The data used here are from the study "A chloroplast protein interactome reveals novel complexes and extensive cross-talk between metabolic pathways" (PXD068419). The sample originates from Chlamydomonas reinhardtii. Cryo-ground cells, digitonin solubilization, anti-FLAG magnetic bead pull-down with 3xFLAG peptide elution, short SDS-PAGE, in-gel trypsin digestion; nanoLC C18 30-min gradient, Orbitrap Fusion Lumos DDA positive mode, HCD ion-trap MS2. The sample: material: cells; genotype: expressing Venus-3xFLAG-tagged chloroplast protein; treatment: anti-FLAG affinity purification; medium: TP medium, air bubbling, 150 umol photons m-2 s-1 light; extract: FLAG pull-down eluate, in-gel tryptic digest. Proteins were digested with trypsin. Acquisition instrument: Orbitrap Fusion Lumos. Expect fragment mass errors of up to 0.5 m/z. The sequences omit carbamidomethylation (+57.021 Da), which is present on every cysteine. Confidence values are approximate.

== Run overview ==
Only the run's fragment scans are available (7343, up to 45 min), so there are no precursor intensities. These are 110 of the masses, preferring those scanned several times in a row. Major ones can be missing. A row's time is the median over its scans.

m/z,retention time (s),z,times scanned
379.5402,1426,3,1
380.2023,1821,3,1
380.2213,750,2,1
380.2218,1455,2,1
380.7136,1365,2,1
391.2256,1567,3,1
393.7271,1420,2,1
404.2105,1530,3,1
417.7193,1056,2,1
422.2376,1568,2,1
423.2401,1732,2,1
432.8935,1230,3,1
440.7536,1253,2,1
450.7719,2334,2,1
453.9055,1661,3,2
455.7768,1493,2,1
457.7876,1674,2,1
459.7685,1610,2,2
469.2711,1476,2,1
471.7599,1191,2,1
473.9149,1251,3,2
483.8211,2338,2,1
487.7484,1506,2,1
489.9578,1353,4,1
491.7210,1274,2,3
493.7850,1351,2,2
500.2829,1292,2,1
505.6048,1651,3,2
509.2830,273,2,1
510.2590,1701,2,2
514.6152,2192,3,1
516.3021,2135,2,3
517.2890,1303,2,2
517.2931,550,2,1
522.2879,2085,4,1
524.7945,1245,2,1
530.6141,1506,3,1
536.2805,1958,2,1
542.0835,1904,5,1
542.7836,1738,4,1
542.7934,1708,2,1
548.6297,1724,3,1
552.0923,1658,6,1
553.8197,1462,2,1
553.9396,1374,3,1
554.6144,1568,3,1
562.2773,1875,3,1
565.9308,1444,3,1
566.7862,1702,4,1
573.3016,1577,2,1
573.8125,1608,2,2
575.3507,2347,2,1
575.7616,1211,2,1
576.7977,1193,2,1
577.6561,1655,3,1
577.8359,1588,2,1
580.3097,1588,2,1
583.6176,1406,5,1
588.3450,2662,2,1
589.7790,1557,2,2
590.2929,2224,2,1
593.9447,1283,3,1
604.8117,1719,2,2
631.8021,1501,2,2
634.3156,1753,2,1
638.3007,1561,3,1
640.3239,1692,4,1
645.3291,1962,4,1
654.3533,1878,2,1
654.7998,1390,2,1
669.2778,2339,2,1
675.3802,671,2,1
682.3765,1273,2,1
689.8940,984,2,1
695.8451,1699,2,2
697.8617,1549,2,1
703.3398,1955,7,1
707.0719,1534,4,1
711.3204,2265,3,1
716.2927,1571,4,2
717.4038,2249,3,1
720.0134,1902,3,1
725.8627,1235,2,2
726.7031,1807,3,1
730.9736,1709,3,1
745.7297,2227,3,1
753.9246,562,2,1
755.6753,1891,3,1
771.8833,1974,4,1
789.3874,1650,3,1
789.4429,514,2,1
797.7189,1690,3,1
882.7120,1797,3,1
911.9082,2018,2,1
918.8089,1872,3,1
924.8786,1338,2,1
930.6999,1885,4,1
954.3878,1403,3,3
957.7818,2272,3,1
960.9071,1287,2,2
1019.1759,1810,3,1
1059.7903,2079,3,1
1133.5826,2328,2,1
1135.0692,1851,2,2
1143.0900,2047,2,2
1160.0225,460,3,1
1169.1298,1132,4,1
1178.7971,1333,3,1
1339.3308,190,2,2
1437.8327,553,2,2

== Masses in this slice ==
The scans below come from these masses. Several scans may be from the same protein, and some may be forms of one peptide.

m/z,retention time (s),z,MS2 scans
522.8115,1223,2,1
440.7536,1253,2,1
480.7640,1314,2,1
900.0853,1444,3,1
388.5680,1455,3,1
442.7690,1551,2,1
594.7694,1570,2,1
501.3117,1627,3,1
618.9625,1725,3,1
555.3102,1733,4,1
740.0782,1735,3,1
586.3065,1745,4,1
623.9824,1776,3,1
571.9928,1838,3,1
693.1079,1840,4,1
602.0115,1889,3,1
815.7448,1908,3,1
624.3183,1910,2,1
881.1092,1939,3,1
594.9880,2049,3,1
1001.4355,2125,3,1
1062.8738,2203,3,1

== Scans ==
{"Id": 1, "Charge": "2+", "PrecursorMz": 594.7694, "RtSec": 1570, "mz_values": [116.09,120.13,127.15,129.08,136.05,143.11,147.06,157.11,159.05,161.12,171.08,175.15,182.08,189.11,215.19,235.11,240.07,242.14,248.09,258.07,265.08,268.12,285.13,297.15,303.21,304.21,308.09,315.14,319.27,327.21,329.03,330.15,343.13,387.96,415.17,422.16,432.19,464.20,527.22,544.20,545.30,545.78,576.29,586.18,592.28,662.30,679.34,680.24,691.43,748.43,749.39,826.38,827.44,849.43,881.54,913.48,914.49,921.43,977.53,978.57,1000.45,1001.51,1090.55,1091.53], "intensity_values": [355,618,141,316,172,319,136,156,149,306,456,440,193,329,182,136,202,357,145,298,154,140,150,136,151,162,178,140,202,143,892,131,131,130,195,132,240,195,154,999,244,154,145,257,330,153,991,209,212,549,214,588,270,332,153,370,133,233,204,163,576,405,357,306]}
Matched peaks: none
Likeliest peptide: no reliable match

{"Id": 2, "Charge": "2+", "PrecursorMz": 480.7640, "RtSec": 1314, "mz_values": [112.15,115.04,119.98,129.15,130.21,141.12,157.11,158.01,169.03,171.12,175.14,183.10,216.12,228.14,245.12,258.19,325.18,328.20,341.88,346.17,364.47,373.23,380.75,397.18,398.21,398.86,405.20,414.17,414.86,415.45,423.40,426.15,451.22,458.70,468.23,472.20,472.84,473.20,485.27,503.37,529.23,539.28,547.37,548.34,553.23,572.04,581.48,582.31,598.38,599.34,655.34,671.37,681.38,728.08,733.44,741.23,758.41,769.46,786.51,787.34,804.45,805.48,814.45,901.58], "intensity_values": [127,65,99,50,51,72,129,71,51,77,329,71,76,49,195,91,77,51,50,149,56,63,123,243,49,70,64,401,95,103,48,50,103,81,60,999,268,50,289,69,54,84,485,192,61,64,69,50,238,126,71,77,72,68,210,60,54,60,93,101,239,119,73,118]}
Matched peaks: 129.15 is a1; 157.11 is y1-H2O; 175.14 is y1; 228.14 is b2; 245.12 is y2-NH3; 346.17 is y3-NH3; 397.18 is b4-NH3; 398.21 is b4-NH3 isotope; 414.17 is b4; 468.23 is b5-NH3; 472.20 is p-H2O 2+; 485.27 is b5; 547.37 is y5; 548.34 is y5 isotope; 598.38 is b6; 681.38 is b7-H2O; 733.44 is y7; 758.41 is a8; 769.46 is b8-NH3; 786.51 is b8; 787.34 is y8-NH3; 804.45 is y8; 805.48 is y8 isotope
Likeliest peptide: RAADALTSR [confident]

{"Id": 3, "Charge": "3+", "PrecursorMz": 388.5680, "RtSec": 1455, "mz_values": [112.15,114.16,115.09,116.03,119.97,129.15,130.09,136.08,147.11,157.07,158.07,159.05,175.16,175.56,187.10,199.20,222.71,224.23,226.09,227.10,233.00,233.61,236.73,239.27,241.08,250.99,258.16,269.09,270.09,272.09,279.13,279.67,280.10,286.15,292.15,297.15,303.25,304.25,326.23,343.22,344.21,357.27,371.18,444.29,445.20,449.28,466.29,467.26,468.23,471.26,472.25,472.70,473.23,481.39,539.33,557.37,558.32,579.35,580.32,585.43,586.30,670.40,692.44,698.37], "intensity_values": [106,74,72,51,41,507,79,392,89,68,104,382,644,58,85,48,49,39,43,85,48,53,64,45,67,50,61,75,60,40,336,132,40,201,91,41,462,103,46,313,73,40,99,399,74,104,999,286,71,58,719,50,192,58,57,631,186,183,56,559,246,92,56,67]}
Matched peaks: 136.08 is Imm-Y; 157.07 is y1-H2O; 158.07 is y1-NH3; 159.05 is a2; 175.16 is y1; 187.10 is b2; 236.73 is b4 2+; 286.15 is y2-NH3; 303.25 is y2; 326.23 is b3-NH3; 343.22 is b3; 449.28 is y3-NH3; 466.29 is y3; 467.26 is y3 isotope; 472.25 is b4; 579.35 is y4; 580.32 is y4 isotope; 585.43 is b5; 586.30 is b5 isotope; 692.44 is y5; 698.37 is b6
Likeliest peptide: SVRELIYKR [confident]

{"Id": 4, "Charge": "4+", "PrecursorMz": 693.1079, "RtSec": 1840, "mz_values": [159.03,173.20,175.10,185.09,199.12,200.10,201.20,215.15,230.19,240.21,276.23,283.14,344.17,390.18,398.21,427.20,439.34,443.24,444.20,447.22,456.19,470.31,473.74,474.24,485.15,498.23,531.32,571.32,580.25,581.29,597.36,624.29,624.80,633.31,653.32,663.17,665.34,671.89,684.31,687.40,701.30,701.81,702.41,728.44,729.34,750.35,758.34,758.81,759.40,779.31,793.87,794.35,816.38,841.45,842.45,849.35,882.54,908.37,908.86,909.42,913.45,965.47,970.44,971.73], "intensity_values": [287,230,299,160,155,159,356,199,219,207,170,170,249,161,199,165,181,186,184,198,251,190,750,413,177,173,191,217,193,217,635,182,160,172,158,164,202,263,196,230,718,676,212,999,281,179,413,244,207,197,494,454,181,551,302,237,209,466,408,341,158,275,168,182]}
Matched peaks: 159.03 is Imm-W; 175.10 is y1; 200.10 is b2; 240.21 is b3-NH3; 427.20 is b5; 473.74 is y9 2+; 498.23 is b6; 531.32 is y10 2+; 580.25 is b7-NH3; 597.36 is b7; 624.29 is y11 2+; 687.40 is y6; 701.30 is y13 2+; 728.44 is b8; 729.34 is b8 isotope; 758.34 is y14 2+ or y21 3+; 793.87 is y15 2+; 841.45 is b9; 842.45 is b9 isotope; 908.37 is y17 2+
Likeliest peptide: KAGAVAVMIITQANPGWDGSDSTRAPR [confident]

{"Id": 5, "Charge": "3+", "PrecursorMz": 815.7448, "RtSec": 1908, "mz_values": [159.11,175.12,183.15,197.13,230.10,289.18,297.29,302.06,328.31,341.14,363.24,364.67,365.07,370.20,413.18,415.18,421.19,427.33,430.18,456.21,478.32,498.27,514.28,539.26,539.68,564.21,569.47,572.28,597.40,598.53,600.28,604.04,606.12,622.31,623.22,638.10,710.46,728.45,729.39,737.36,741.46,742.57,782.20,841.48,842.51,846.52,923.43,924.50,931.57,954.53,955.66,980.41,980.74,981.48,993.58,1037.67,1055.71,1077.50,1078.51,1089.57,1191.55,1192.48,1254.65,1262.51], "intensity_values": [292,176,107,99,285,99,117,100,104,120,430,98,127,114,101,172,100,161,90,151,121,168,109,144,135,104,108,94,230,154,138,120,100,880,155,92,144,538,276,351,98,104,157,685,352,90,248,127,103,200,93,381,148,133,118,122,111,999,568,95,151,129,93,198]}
Against scan 4, the neutral mass is about 324.19 Da lighter. Recurring here: scan 4's b5, b6, b7, b8, b9 and y1. Moved by the same mass, divided by the ion's charge: that scan's y6 to 363.24 (y3 here), y13 2+ to 539.26 (y10 2+ here).
Matched peaks: 159.11 is Imm-W; 175.12 is y1; 183.15 is b2-NH3; 328.31 is b4; 363.24 is y3; 364.67 is b8 2+; 421.19 is b9 2+; 427.33 is b5; 478.32 is y4; 498.27 is b6; 539.26 is y10 2+; 597.40 is b7; 622.31 is y6; 623.22 is y6 isotope; 710.46 is b8-H2O; 728.45 is b8; 729.39 is b8 isotope; 737.36 is y7; 841.48 is b9; 842.51 is b9 isotope; 923.43 is y8; 924.50 is y8 isotope; 954.53 is b10; 955.66 is b10 isotope; 980.41 is y9; 1037.67 is b11-H2O; 1055.71 is b11; 1077.50 is y10; 1078.51 is y10 isotope; 1191.55 is y11; 1192.48 is y11 isotope; 1262.51 is y12
Likeliest peptide: KAGAVAVMIITQANPGWDGSDSTR [confident]

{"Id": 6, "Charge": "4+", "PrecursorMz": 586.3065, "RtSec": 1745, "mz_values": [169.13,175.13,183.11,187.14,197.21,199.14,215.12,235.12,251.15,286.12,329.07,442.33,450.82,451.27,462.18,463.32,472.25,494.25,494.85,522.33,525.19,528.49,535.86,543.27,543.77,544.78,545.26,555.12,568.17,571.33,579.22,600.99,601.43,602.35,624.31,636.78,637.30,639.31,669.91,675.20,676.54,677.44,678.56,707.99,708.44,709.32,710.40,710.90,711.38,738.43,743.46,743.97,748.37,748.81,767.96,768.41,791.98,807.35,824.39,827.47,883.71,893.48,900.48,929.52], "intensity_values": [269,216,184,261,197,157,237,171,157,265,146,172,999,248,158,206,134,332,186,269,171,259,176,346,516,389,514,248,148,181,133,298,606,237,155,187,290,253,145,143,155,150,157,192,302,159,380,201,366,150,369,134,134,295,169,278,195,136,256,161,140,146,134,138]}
Matched peaks: 175.13 is y1; 187.14 is a2; 215.12 is b2; 329.07 is y3; 450.82 is y9 2+; 462.18 is b8 2+; 494.25 is y10 2+; 535.86 is b9 2+ or y11-H2O 2+; 545.26 is y11 2+; 571.33 is b10 2+; 601.43 is y12 2+; 636.78 is y13 2+; 639.31 is y7-NH3; 678.56 is b12 2+; 710.40 is y14 2+; 767.96 is y15 2+; 824.39 is y16 2+; 900.48 is y9; 929.52 is b18 2+
Likeliest peptide: VDSQKHIDFALTSPFGGGRPGR [confident]

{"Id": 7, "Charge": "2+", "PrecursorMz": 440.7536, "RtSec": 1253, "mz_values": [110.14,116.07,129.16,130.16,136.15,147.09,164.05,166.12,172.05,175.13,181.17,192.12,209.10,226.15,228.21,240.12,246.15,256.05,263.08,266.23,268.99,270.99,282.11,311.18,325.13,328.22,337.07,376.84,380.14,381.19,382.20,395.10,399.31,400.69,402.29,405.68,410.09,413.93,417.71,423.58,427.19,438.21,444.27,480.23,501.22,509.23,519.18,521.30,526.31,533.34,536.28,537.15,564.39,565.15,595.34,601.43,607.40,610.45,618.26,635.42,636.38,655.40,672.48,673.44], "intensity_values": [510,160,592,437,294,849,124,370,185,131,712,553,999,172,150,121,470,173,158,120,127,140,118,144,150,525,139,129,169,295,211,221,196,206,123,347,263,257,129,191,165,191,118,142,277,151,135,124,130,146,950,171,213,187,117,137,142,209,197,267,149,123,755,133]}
Matched peaks: 110.14 is Imm-H; 129.16 is y1-H2O; 147.09 is y1; 181.17 is a2; 209.10 is b2; 228.21 is y2-H2O; 246.15 is y2; 266.23 is b3; 380.14 is b4; 402.29 is y4; 536.28 is b6; 537.15 is b6 isotope; 618.26 is b7-NH3; 635.42 is b7; 655.40 is y7-NH3; 672.48 is y7; 673.44 is y7 isotope
Likeliest peptide: AHGNVGVVK [confident]

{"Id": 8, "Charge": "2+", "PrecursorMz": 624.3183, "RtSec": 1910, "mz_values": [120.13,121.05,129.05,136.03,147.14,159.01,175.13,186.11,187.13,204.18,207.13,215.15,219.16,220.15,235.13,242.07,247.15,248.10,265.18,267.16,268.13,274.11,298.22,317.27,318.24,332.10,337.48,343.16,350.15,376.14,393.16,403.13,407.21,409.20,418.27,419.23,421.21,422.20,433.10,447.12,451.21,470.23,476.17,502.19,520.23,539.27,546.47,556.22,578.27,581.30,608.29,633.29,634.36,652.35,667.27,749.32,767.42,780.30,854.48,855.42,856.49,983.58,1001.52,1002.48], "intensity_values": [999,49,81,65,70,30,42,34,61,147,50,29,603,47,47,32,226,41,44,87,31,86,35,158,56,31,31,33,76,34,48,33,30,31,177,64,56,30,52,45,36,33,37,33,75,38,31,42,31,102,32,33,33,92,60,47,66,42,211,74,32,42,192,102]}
Matched peaks: 120.13 is Imm-F; 129.05 is y1-H2O; 136.03 is Imm-Y; 147.14 is y1; 186.11 is y2-H2O; 187.13 is y2-NH3; 204.18 is y2; 219.16 is a2; 247.15 is b2; 317.27 is y3; 376.14 is b3-H2O; 418.27 is y4; 419.23 is y4 isotope; 578.27 is b5-H2O; 581.30 is y5; 634.36 is y6-H2O; 652.35 is y6; 667.27 is b6; 749.32 is y7-H2O; 767.42 is y7; 854.48 is y8; 855.42 is y8 isotope; 983.58 is y9-H2O; 1001.52 is y9; 1002.48 is y9 isotope
Likeliest peptide: VFFSDAYTLGK [confident]

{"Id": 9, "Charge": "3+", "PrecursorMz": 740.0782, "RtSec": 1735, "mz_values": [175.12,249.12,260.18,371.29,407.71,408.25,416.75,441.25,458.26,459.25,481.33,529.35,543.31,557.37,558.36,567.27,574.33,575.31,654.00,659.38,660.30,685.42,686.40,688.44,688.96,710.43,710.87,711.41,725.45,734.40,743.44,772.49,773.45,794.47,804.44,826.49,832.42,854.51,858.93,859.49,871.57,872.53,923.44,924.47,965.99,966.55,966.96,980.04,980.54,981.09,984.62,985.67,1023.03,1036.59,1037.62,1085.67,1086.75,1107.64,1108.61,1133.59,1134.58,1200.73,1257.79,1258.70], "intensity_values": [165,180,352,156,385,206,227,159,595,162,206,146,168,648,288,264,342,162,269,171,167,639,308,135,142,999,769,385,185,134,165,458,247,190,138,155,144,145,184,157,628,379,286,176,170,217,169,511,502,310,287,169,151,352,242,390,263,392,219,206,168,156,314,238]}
Matched peaks: 260.18 is y2; 371.29 is y3-H2O; 416.75 is b7 2+; 441.25 is b4-NH3; 458.26 is b4; 459.25 is b4 isotope; 481.33 is b8 2+; 529.35 is a5; 543.31 is y9 2+; 557.37 is b5; 558.36 is b5 isotope; 567.27 is b10 2+; 685.42 is b6; 686.40 is b6 isotope; 734.40 is p-H2O 3+; 772.49 is y6; 773.45 is y6 isotope; 832.42 is b7; 854.51 is y7-NH3; 858.93 is b15 2+; 871.57 is y7; 872.53 is y7 isotope; 980.04 is b17 2+; 984.62 is y8; 985.67 is y8 isotope; 1036.59 is b18 2+; 1085.67 is y9; 1086.75 is y9 isotope; 1133.59 is b10; 1134.58 is b10 isotope; 1200.73 is y10; 1257.79 is y11; 1258.70 is y11 isotope
Likeliest peptide: TRAEVKFEGDTLVNRIELK [confident]

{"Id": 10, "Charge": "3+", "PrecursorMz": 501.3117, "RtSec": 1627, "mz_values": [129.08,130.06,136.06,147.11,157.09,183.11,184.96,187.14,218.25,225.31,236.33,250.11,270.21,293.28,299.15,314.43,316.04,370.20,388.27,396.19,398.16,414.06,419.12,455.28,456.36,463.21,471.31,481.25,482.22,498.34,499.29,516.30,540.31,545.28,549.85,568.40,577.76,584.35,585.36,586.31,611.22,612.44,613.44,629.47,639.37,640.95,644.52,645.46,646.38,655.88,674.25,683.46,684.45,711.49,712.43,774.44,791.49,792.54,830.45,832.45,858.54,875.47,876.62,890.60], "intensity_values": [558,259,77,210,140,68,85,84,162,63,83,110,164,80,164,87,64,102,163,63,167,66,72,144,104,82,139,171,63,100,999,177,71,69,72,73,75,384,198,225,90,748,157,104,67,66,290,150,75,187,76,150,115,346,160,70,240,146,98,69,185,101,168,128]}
Matched peaks: 129.08 is y1-H2O or a1; 147.11 is y1; 218.25 is y2; 270.21 is b2; 370.20 is a3 or y4-H2O; 388.27 is y4; 396.19 is y7 2+; 398.16 is b3; 471.31 is a4; 481.25 is b4-H2O; 498.34 is y5-H2O; 499.29 is b4; 516.30 is y5; 586.31 is b10 2+; 612.44 is b5; 613.44 is b5 isotope; 644.52 is y6; 645.46 is y6 isotope; 711.49 is b6; 712.43 is b6 isotope; 774.44 is y7-NH3; 791.49 is y7; 792.54 is y7 isotope; 858.54 is b7; 890.60 is y8
Likeliest peptide: RLQTLVFKQGLAK [confident]

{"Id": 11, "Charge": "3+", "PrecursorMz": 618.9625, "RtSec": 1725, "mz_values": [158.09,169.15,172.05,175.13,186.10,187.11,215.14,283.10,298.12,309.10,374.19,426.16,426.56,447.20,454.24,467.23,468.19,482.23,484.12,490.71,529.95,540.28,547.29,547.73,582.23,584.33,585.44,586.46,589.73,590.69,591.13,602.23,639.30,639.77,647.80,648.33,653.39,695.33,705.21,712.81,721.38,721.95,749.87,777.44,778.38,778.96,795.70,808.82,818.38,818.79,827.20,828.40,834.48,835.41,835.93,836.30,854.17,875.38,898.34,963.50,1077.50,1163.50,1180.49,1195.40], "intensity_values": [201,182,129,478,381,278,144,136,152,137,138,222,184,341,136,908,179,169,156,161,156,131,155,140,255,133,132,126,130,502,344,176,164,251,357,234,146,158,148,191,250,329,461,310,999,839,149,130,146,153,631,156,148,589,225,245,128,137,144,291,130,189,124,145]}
Matched peaks: 158.09 is a2 or y1-NH3; 169.15 is b2-NH3; 175.13 is y1; 186.10 is b2; 283.10 is b3-NH3; 467.23 is y3; 468.19 is y3 isotope; 490.71 is y7 2+; 547.29 is y8 2+; 582.23 is y4; 590.69 is y9 2+; 647.80 is y10 2+; 695.33 is y5; 721.38 is y11 2+; 749.87 is y12 2+; 778.38 is y13 2+; 834.48 is y6-NH3; 835.41 is y14 2+; 875.38 is b9; 963.50 is y7-NH3; 1180.49 is y9
Likeliest peptide: ANNGGFNSLERLDYER [confident]

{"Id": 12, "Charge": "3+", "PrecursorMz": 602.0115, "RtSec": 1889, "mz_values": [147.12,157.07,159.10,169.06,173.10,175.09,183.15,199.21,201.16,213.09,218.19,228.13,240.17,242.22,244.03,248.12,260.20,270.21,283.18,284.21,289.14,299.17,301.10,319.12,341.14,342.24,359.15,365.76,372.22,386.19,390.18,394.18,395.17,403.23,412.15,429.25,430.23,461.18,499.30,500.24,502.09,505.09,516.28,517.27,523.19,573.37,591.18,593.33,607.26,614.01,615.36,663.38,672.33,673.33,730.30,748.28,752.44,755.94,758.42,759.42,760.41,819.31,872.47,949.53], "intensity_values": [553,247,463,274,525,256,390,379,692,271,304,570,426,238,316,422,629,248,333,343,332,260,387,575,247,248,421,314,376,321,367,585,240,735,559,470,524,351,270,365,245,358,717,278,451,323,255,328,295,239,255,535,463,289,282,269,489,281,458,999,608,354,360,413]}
Matched peaks: 147.12 is y1; 173.10 is a2; 183.15 is b2-H2O; 201.16 is b2; 242.22 is y2-H2O; 260.20 is y2; 342.24 is y3-NH3; 359.15 is y3; 430.23 is y4; 593.33 is y5; 949.53 is y8
Likeliest peptide: ISTPSLQKLDQYAVLK [fairly confident]

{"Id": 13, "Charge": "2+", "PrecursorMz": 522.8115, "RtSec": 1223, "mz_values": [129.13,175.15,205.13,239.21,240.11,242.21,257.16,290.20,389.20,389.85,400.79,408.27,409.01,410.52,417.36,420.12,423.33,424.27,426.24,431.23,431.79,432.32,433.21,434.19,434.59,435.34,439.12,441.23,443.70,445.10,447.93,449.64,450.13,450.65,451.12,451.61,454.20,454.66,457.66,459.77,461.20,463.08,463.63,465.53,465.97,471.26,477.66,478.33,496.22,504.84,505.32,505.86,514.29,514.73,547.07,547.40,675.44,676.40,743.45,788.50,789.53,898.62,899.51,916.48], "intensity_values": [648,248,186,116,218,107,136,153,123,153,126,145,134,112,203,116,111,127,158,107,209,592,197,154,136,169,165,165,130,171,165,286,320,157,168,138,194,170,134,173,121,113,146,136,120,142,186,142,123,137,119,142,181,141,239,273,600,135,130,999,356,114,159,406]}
Matched peaks: 175.15 is y1; 239.21 is b2-H2O; 240.11 is b2-NH3; 257.16 is b2; 432.32 is y4; 433.21 is y4 isotope; 547.40 is y5; 675.44 is y6; 676.40 is y6 isotope; 788.50 is y7; 789.53 is y7 isotope; 916.48 is y8
Likeliest peptide: KQIKDAVSR [fairly confident]

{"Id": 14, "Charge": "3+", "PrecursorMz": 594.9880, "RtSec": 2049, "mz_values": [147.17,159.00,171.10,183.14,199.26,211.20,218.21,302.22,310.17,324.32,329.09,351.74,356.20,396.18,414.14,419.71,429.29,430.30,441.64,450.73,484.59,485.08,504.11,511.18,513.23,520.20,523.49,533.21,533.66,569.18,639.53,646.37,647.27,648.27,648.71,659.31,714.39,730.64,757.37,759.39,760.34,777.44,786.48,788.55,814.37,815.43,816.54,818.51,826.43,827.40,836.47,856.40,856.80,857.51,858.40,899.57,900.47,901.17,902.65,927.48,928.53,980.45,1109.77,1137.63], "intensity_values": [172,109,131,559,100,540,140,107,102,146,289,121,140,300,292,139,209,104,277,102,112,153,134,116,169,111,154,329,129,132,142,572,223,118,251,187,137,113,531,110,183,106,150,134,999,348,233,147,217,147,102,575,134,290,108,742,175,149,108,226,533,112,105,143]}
Matched peaks: 147.17 is y1; 159.00 is Imm-W; 171.10 is b2; 218.21 is y2; 513.23 is b4 or b9 2+; 533.21 is y4; 646.37 is y5; 647.27 is y5 isotope; 714.39 is y12 2+; 757.37 is b6; 759.39 is y6; 814.37 is b7; 815.43 is b7 isotope; 856.40 is y7; 927.48 is b8; 1137.63 is b10
Likeliest peptide: IGWREDGIPILWEAK [confident]

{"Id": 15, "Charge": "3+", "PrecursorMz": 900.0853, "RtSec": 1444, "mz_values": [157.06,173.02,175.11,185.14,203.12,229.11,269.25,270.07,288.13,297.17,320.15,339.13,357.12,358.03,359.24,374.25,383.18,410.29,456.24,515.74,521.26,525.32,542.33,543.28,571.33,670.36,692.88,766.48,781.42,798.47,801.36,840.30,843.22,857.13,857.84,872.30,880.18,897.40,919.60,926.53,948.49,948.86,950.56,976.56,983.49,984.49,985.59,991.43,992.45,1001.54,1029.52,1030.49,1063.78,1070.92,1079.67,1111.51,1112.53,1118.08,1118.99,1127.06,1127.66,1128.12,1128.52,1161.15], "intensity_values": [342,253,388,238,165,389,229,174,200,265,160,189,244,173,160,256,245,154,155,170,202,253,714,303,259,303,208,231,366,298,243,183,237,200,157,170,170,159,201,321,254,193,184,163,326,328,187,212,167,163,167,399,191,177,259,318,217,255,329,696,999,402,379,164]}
Matched peaks: 157.06 is y1-H2O; 175.11 is y1; 185.14 is b2-H2O; 203.12 is b2; 229.11 is y2-NH3; 357.12 is b4-H2O or y3-NH3; 374.25 is y3; 525.32 is y5-NH3; 542.33 is y5; 670.36 is y6; 781.42 is y7-NH3; 798.47 is y7; 919.60 is y18 2+; 926.53 is y9; 983.49 is y10; 991.43 is y20 2+; 1111.51 is y11; 1112.53 is y11 isotope; 1127.06 is y23 2+
Likeliest peptide: SDDGAPSSSGGRGDVELQGGAQQPAQAR [confident]

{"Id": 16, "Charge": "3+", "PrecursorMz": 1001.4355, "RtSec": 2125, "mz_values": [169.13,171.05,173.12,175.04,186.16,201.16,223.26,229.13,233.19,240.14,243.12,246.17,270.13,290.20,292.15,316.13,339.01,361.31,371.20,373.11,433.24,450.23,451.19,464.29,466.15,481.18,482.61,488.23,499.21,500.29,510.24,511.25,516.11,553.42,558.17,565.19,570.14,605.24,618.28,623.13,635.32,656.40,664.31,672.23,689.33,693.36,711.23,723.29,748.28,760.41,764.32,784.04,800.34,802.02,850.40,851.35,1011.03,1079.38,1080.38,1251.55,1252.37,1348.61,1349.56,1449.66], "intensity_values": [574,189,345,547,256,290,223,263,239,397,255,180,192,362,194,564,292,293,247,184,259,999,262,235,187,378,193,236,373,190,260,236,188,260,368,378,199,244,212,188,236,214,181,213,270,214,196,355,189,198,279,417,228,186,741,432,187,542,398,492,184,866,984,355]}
Matched peaks: 173.12 is a2; 175.04 is y1; 201.16 is b2; 240.14 is b4 2+; 290.20 is y2; 316.13 is b3; 433.24 is y3-NH3; 450.23 is y3; 451.19 is y3 isotope; 565.19 is y4; 664.31 is y5; 723.29 is b6-NH3; 850.40 is y6; 851.35 is y6 isotope; 1079.38 is y8; 1080.38 is y8 isotope; 1251.55 is y10; 1252.37 is y10 isotope; 1348.61 is y11; 1449.66 is y12
Likeliest peptide: SLDYFNQLDAPAAFTPGDNDWVDCDR [confident]

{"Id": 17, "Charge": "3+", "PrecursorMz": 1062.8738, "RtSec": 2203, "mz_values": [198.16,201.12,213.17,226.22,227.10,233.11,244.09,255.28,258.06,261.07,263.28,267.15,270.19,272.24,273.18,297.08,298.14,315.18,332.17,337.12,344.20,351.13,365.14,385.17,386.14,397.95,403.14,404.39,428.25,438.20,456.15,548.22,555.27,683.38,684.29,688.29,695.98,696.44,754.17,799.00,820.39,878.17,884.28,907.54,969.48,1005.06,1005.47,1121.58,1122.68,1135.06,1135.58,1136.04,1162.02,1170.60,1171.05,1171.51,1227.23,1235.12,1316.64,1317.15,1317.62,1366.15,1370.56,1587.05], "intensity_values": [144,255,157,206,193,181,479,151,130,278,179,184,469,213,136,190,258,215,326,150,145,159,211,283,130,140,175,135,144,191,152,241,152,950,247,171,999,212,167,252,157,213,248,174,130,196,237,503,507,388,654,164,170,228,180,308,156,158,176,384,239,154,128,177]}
Matched peaks: 226.22 is b3-H2O; 244.09 is b3; 272.24 is y2; 315.18 is a4; 428.25 is a5; 438.20 is b5-H2O; 456.15 is b5; 555.27 is b6; 683.38 is y5; 684.29 is y5 isotope; 695.98 is y11 2+; 878.17 is y22 3+; 907.54 is y7-H2O; 969.48 is y16 2+; 1005.47 is y17 2+; 1121.58 is y9; 1122.68 is b21-H2O 2+; 1135.06 is y19 2+; 1170.60 is y20 2+; 1235.12 is y21 2+; 1317.15 is y22 2+; 1366.15 is y23 2+
Likeliest peptide: ADGVLVYEAPYAPGMFDLRPVIEPQWPR [fairly confident]

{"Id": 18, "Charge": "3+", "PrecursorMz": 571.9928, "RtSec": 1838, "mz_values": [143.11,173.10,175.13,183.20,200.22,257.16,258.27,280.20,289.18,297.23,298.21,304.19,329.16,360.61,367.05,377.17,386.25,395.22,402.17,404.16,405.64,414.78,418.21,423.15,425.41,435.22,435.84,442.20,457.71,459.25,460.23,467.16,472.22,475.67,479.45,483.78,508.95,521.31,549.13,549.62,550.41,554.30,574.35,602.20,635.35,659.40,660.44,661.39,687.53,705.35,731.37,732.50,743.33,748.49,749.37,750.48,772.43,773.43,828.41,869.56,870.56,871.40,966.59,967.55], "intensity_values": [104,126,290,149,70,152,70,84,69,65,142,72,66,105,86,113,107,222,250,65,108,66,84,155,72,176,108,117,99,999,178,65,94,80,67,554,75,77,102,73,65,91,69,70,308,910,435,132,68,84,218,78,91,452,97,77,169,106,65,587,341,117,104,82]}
Matched peaks: 173.10 is y3 2+; 175.13 is y1; 183.20 is b2-NH3; 200.22 is b2; 257.16 is y2-NH3; 329.16 is b3-H2O; 402.17 is y4; 423.15 is b8 2+; 435.22 is y9 2+; 442.20 is y5-NH3; 459.25 is y5; 460.23 is y5 isotope; 472.22 is b9 2+; 483.78 is y10 2+; 521.31 is b5; 635.35 is b6; 659.40 is y7; 660.44 is y7 isotope; 731.37 is b7-NH3; 732.50 is b7-NH3 isotope; 748.49 is b7; 749.37 is b7 isotope; 772.43 is y8; 773.43 is y8 isotope; 828.41 is b8-NH3; 869.56 is y9; 870.56 is y9 isotope; 966.59 is y10; 967.55 is y10 isotope
Likeliest peptide: AKFSSNLPPISLGGAVR [confident]

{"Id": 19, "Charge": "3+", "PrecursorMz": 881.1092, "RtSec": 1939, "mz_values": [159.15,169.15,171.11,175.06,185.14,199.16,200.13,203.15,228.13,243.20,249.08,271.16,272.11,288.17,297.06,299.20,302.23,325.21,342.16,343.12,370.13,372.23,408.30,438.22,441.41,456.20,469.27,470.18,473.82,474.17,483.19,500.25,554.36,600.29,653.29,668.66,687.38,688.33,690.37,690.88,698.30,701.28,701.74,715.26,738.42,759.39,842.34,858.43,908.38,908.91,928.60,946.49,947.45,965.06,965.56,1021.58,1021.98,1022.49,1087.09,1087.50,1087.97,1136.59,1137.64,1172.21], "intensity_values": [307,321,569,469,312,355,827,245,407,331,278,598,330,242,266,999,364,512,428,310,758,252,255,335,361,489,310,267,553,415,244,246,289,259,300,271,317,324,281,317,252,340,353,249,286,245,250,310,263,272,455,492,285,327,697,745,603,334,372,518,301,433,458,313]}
Relative to scan 4, the neutral mass is about 128.10 Da lighter. The peaks in common include that scan's y1, y6 and y13 2+. Shifted by that mass: that scan's b5 to 299.20 (b4 here), b6 to 370.13 (b5 here), b7 to 469.27 (b6 here).
Matched peaks: 159.15 is Imm-W; 175.06 is y1; 200.13 is b3; 299.20 is b4; 325.21 is y3-H2O; 370.13 is b5; 469.27 is b6; 500.25 is y14-H2O 3+ or y14-NH3 3+; 600.29 is b7 or y5; 687.38 is y6; 698.30 is b15 2+; 701.74 is y13 2+; 908.91 is y17 2+; 946.49 is y9; 947.45 is y9 isotope; 965.06 is y18 2+; 1021.58 is y19 2+ or b21 2+; 1087.50 is y20 2+; 1136.59 is y21 2+; 1172.21 is y22 2+
Likeliest peptide: AGAVAVMIITQANPGWDGSDSTRAPR [confident]

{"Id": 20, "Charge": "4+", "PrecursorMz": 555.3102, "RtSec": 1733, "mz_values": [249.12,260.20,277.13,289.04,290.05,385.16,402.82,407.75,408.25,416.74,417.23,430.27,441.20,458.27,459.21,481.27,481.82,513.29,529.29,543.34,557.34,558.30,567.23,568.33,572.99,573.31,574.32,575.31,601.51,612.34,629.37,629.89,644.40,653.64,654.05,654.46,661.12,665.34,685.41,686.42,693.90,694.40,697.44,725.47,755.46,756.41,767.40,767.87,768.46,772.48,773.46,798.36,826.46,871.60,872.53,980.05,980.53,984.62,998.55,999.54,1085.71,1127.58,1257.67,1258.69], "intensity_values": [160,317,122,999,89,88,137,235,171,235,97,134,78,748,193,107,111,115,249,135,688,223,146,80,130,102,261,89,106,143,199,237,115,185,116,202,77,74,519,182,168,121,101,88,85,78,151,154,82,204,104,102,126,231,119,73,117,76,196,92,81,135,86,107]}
Same neutral mass as scan 9, at another charge and at about the same time. Recurring here: scan 9's b17 2+, y2, y6, y7, y8, y9, y9 2+ and y11.
Matched peaks: 260.20 is y2; 416.74 is b7 2+; 430.27 is a4; 441.20 is b4-NH3; 458.27 is b4; 459.21 is b4 isotope; 481.27 is b8 2+; 529.29 is a5; 543.34 is y9 2+; 557.34 is b5; 558.30 is b5 isotope; 629.37 is y11 2+; 665.34 is b12-H2O 2+; 685.41 is b6; 686.42 is b6 isotope; 693.90 is y12 2+; 755.46 is y6-NH3; 767.40 is y13 2+; 772.48 is y6; 773.46 is y6 isotope; 871.60 is y7; 872.53 is y7 isotope; 980.05 is b17 2+; 984.62 is y8; 1085.71 is y9; 1257.67 is y11
Likeliest peptide: TRAEVKFEGDTLVNRIELK [confident]

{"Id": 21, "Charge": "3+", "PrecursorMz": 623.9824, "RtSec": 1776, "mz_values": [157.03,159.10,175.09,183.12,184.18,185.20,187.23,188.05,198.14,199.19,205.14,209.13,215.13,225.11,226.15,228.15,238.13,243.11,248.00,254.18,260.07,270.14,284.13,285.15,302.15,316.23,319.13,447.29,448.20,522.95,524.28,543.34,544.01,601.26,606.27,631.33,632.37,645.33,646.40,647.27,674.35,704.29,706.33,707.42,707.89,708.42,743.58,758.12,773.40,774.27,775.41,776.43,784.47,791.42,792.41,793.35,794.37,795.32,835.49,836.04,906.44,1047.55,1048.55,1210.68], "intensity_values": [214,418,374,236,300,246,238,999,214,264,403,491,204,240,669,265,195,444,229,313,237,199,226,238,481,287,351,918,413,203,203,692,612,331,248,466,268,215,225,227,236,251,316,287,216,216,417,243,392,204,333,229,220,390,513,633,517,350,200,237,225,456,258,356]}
Matched peaks: none
Likeliest peptide: unidentified

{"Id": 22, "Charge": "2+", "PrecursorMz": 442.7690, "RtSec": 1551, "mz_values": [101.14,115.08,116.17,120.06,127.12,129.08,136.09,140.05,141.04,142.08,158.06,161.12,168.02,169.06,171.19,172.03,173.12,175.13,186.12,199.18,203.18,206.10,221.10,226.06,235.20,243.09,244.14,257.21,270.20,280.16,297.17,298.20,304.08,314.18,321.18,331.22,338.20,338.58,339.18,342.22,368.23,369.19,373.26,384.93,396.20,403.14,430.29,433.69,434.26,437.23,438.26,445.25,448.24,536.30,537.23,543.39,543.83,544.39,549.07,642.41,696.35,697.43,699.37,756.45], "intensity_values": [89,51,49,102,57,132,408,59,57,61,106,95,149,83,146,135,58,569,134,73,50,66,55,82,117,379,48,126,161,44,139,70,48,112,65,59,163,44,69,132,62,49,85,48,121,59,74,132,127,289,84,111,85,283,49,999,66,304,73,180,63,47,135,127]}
Matched peaks: 101.14 is a2; 129.08 is b2; 158.06 is y1-NH3; 175.13 is y1; 226.06 is b3-NH3; 243.09 is b3; 257.21 is y2-NH3; 314.18 is a4; 342.22 is b4; 373.26 is y3; 433.69 is p-H2O 2+; 543.39 is y5; 642.41 is y6; 756.45 is y7
Likeliest peptide: AGNVVAVVR [confident]

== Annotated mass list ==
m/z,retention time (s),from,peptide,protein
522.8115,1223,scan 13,KQIKDAVSR,Large ribosomal subunit protein uL23c (A8J239)
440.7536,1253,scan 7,AHGNVGVVK,Uncharacterized protein (A8I0Y2)
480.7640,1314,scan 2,RAADALTSR,60S ribosomal protein L7 (A0A2K3D598)
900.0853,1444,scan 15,SDDGAPSSSGGRGDVELQGGAQQPAQAR,Uncharacterized protein (A0A2K3DF94)
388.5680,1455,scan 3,SVRELIYKR,60S ribosomal protein L7 (A0A2K3D598)
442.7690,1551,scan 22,AGNVVAVVR,Uncharacterized protein (A0A2K3DF94)
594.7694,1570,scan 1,not assigned,-
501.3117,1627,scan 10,RLQTLVFKQGLAK,Uncharacterized protein (A8JGF8)
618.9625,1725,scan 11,ANNGGFNSLERLDYER,Uncharacterized protein (A0A2K3DCK1)
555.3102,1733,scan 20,TRAEVKFEGDTLVNRIELK,GFP
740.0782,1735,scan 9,TRAEVKFEGDTLVNRIELK,GFP
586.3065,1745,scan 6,VDSQKHIDFALTSPFGGGRPGR,Uncharacterized protein (A8JGF8)
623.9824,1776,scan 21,not assigned,-
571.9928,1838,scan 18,AKFSSNLPPISLGGAVR,Uncharacterized protein (A8I0Y2)
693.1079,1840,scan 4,KAGAVAVMIITQANPGWDGSDSTRAPR,Uncharacterized protein (A0A2K3DCK1)
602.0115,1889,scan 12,ISTPSLQKLDQYAVLK,Large ribosomal subunit protein uL23c (A8J239)
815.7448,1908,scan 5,KAGAVAVMIITQANPGWDGSDSTR,Uncharacterized protein (A0A2K3DCK1)
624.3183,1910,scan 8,VFFSDAYTLGK,Uncharacterized protein (A0A2K3DCK1)
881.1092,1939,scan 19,AGAVAVMIITQANPGWDGSDSTRAPR,Uncharacterized protein (A0A2K3DCK1)
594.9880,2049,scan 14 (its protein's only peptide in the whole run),IGWREDGIPILWEAK,phosphoribosylglycinamide formyltransferase 1 (A0A2K3D664) (rests on one peptide)
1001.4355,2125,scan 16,SLDYFNQLDAPAAFTPGDNDWVDCDR,Uncharacterized protein (A0A2K3DCK1)
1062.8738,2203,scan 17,ADGVLVYEAPYAPGMFDLRPVIEPQWPR,Uncharacterized protein (A0A2K3DF94)

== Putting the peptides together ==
- Scans 2 and 3: 2 peptides of 60S ribosomal protein L7 (CHLRE_12g537800v5, A0A2K3D598). These scans cover residues 23-31 and 140-148 of its 239 residues.
- Scans 4, 5, 8, 11, 16 and 19: 6 peptides of Uncharacterized protein (CHLRE_09g404900v5, A0A2K3DCK1). These scans cover residues 175-216, 218-228 and 310-336 of its 463 residues.
- Scans 6 and 10: 2 peptides of Uncharacterized protein (CHLRE_08g359750v5, A8JGF8). These scans cover residues 110-122 and 152-173 of its 190 residues.
- Scans 7 and 18: 2 peptides of Uncharacterized protein (CHLRE_10g459250v5, A8I0Y2). These scans cover residues 75-100 of its 108 residues.
- Scans 12 and 13: 2 peptides of Large ribosomal subunit protein uL23c (CHLRE_06g282500v5, A8J239). These scans cover residues 54-69 and 98-106 of its 147 residues.
- Scans 15, 17 and 22: 3 peptides of Uncharacterized protein (CHLRE_09g405701v5, A0A2K3DF94). These scans cover residues 118-126, 259-286 and 615-642 of its 1040 residues.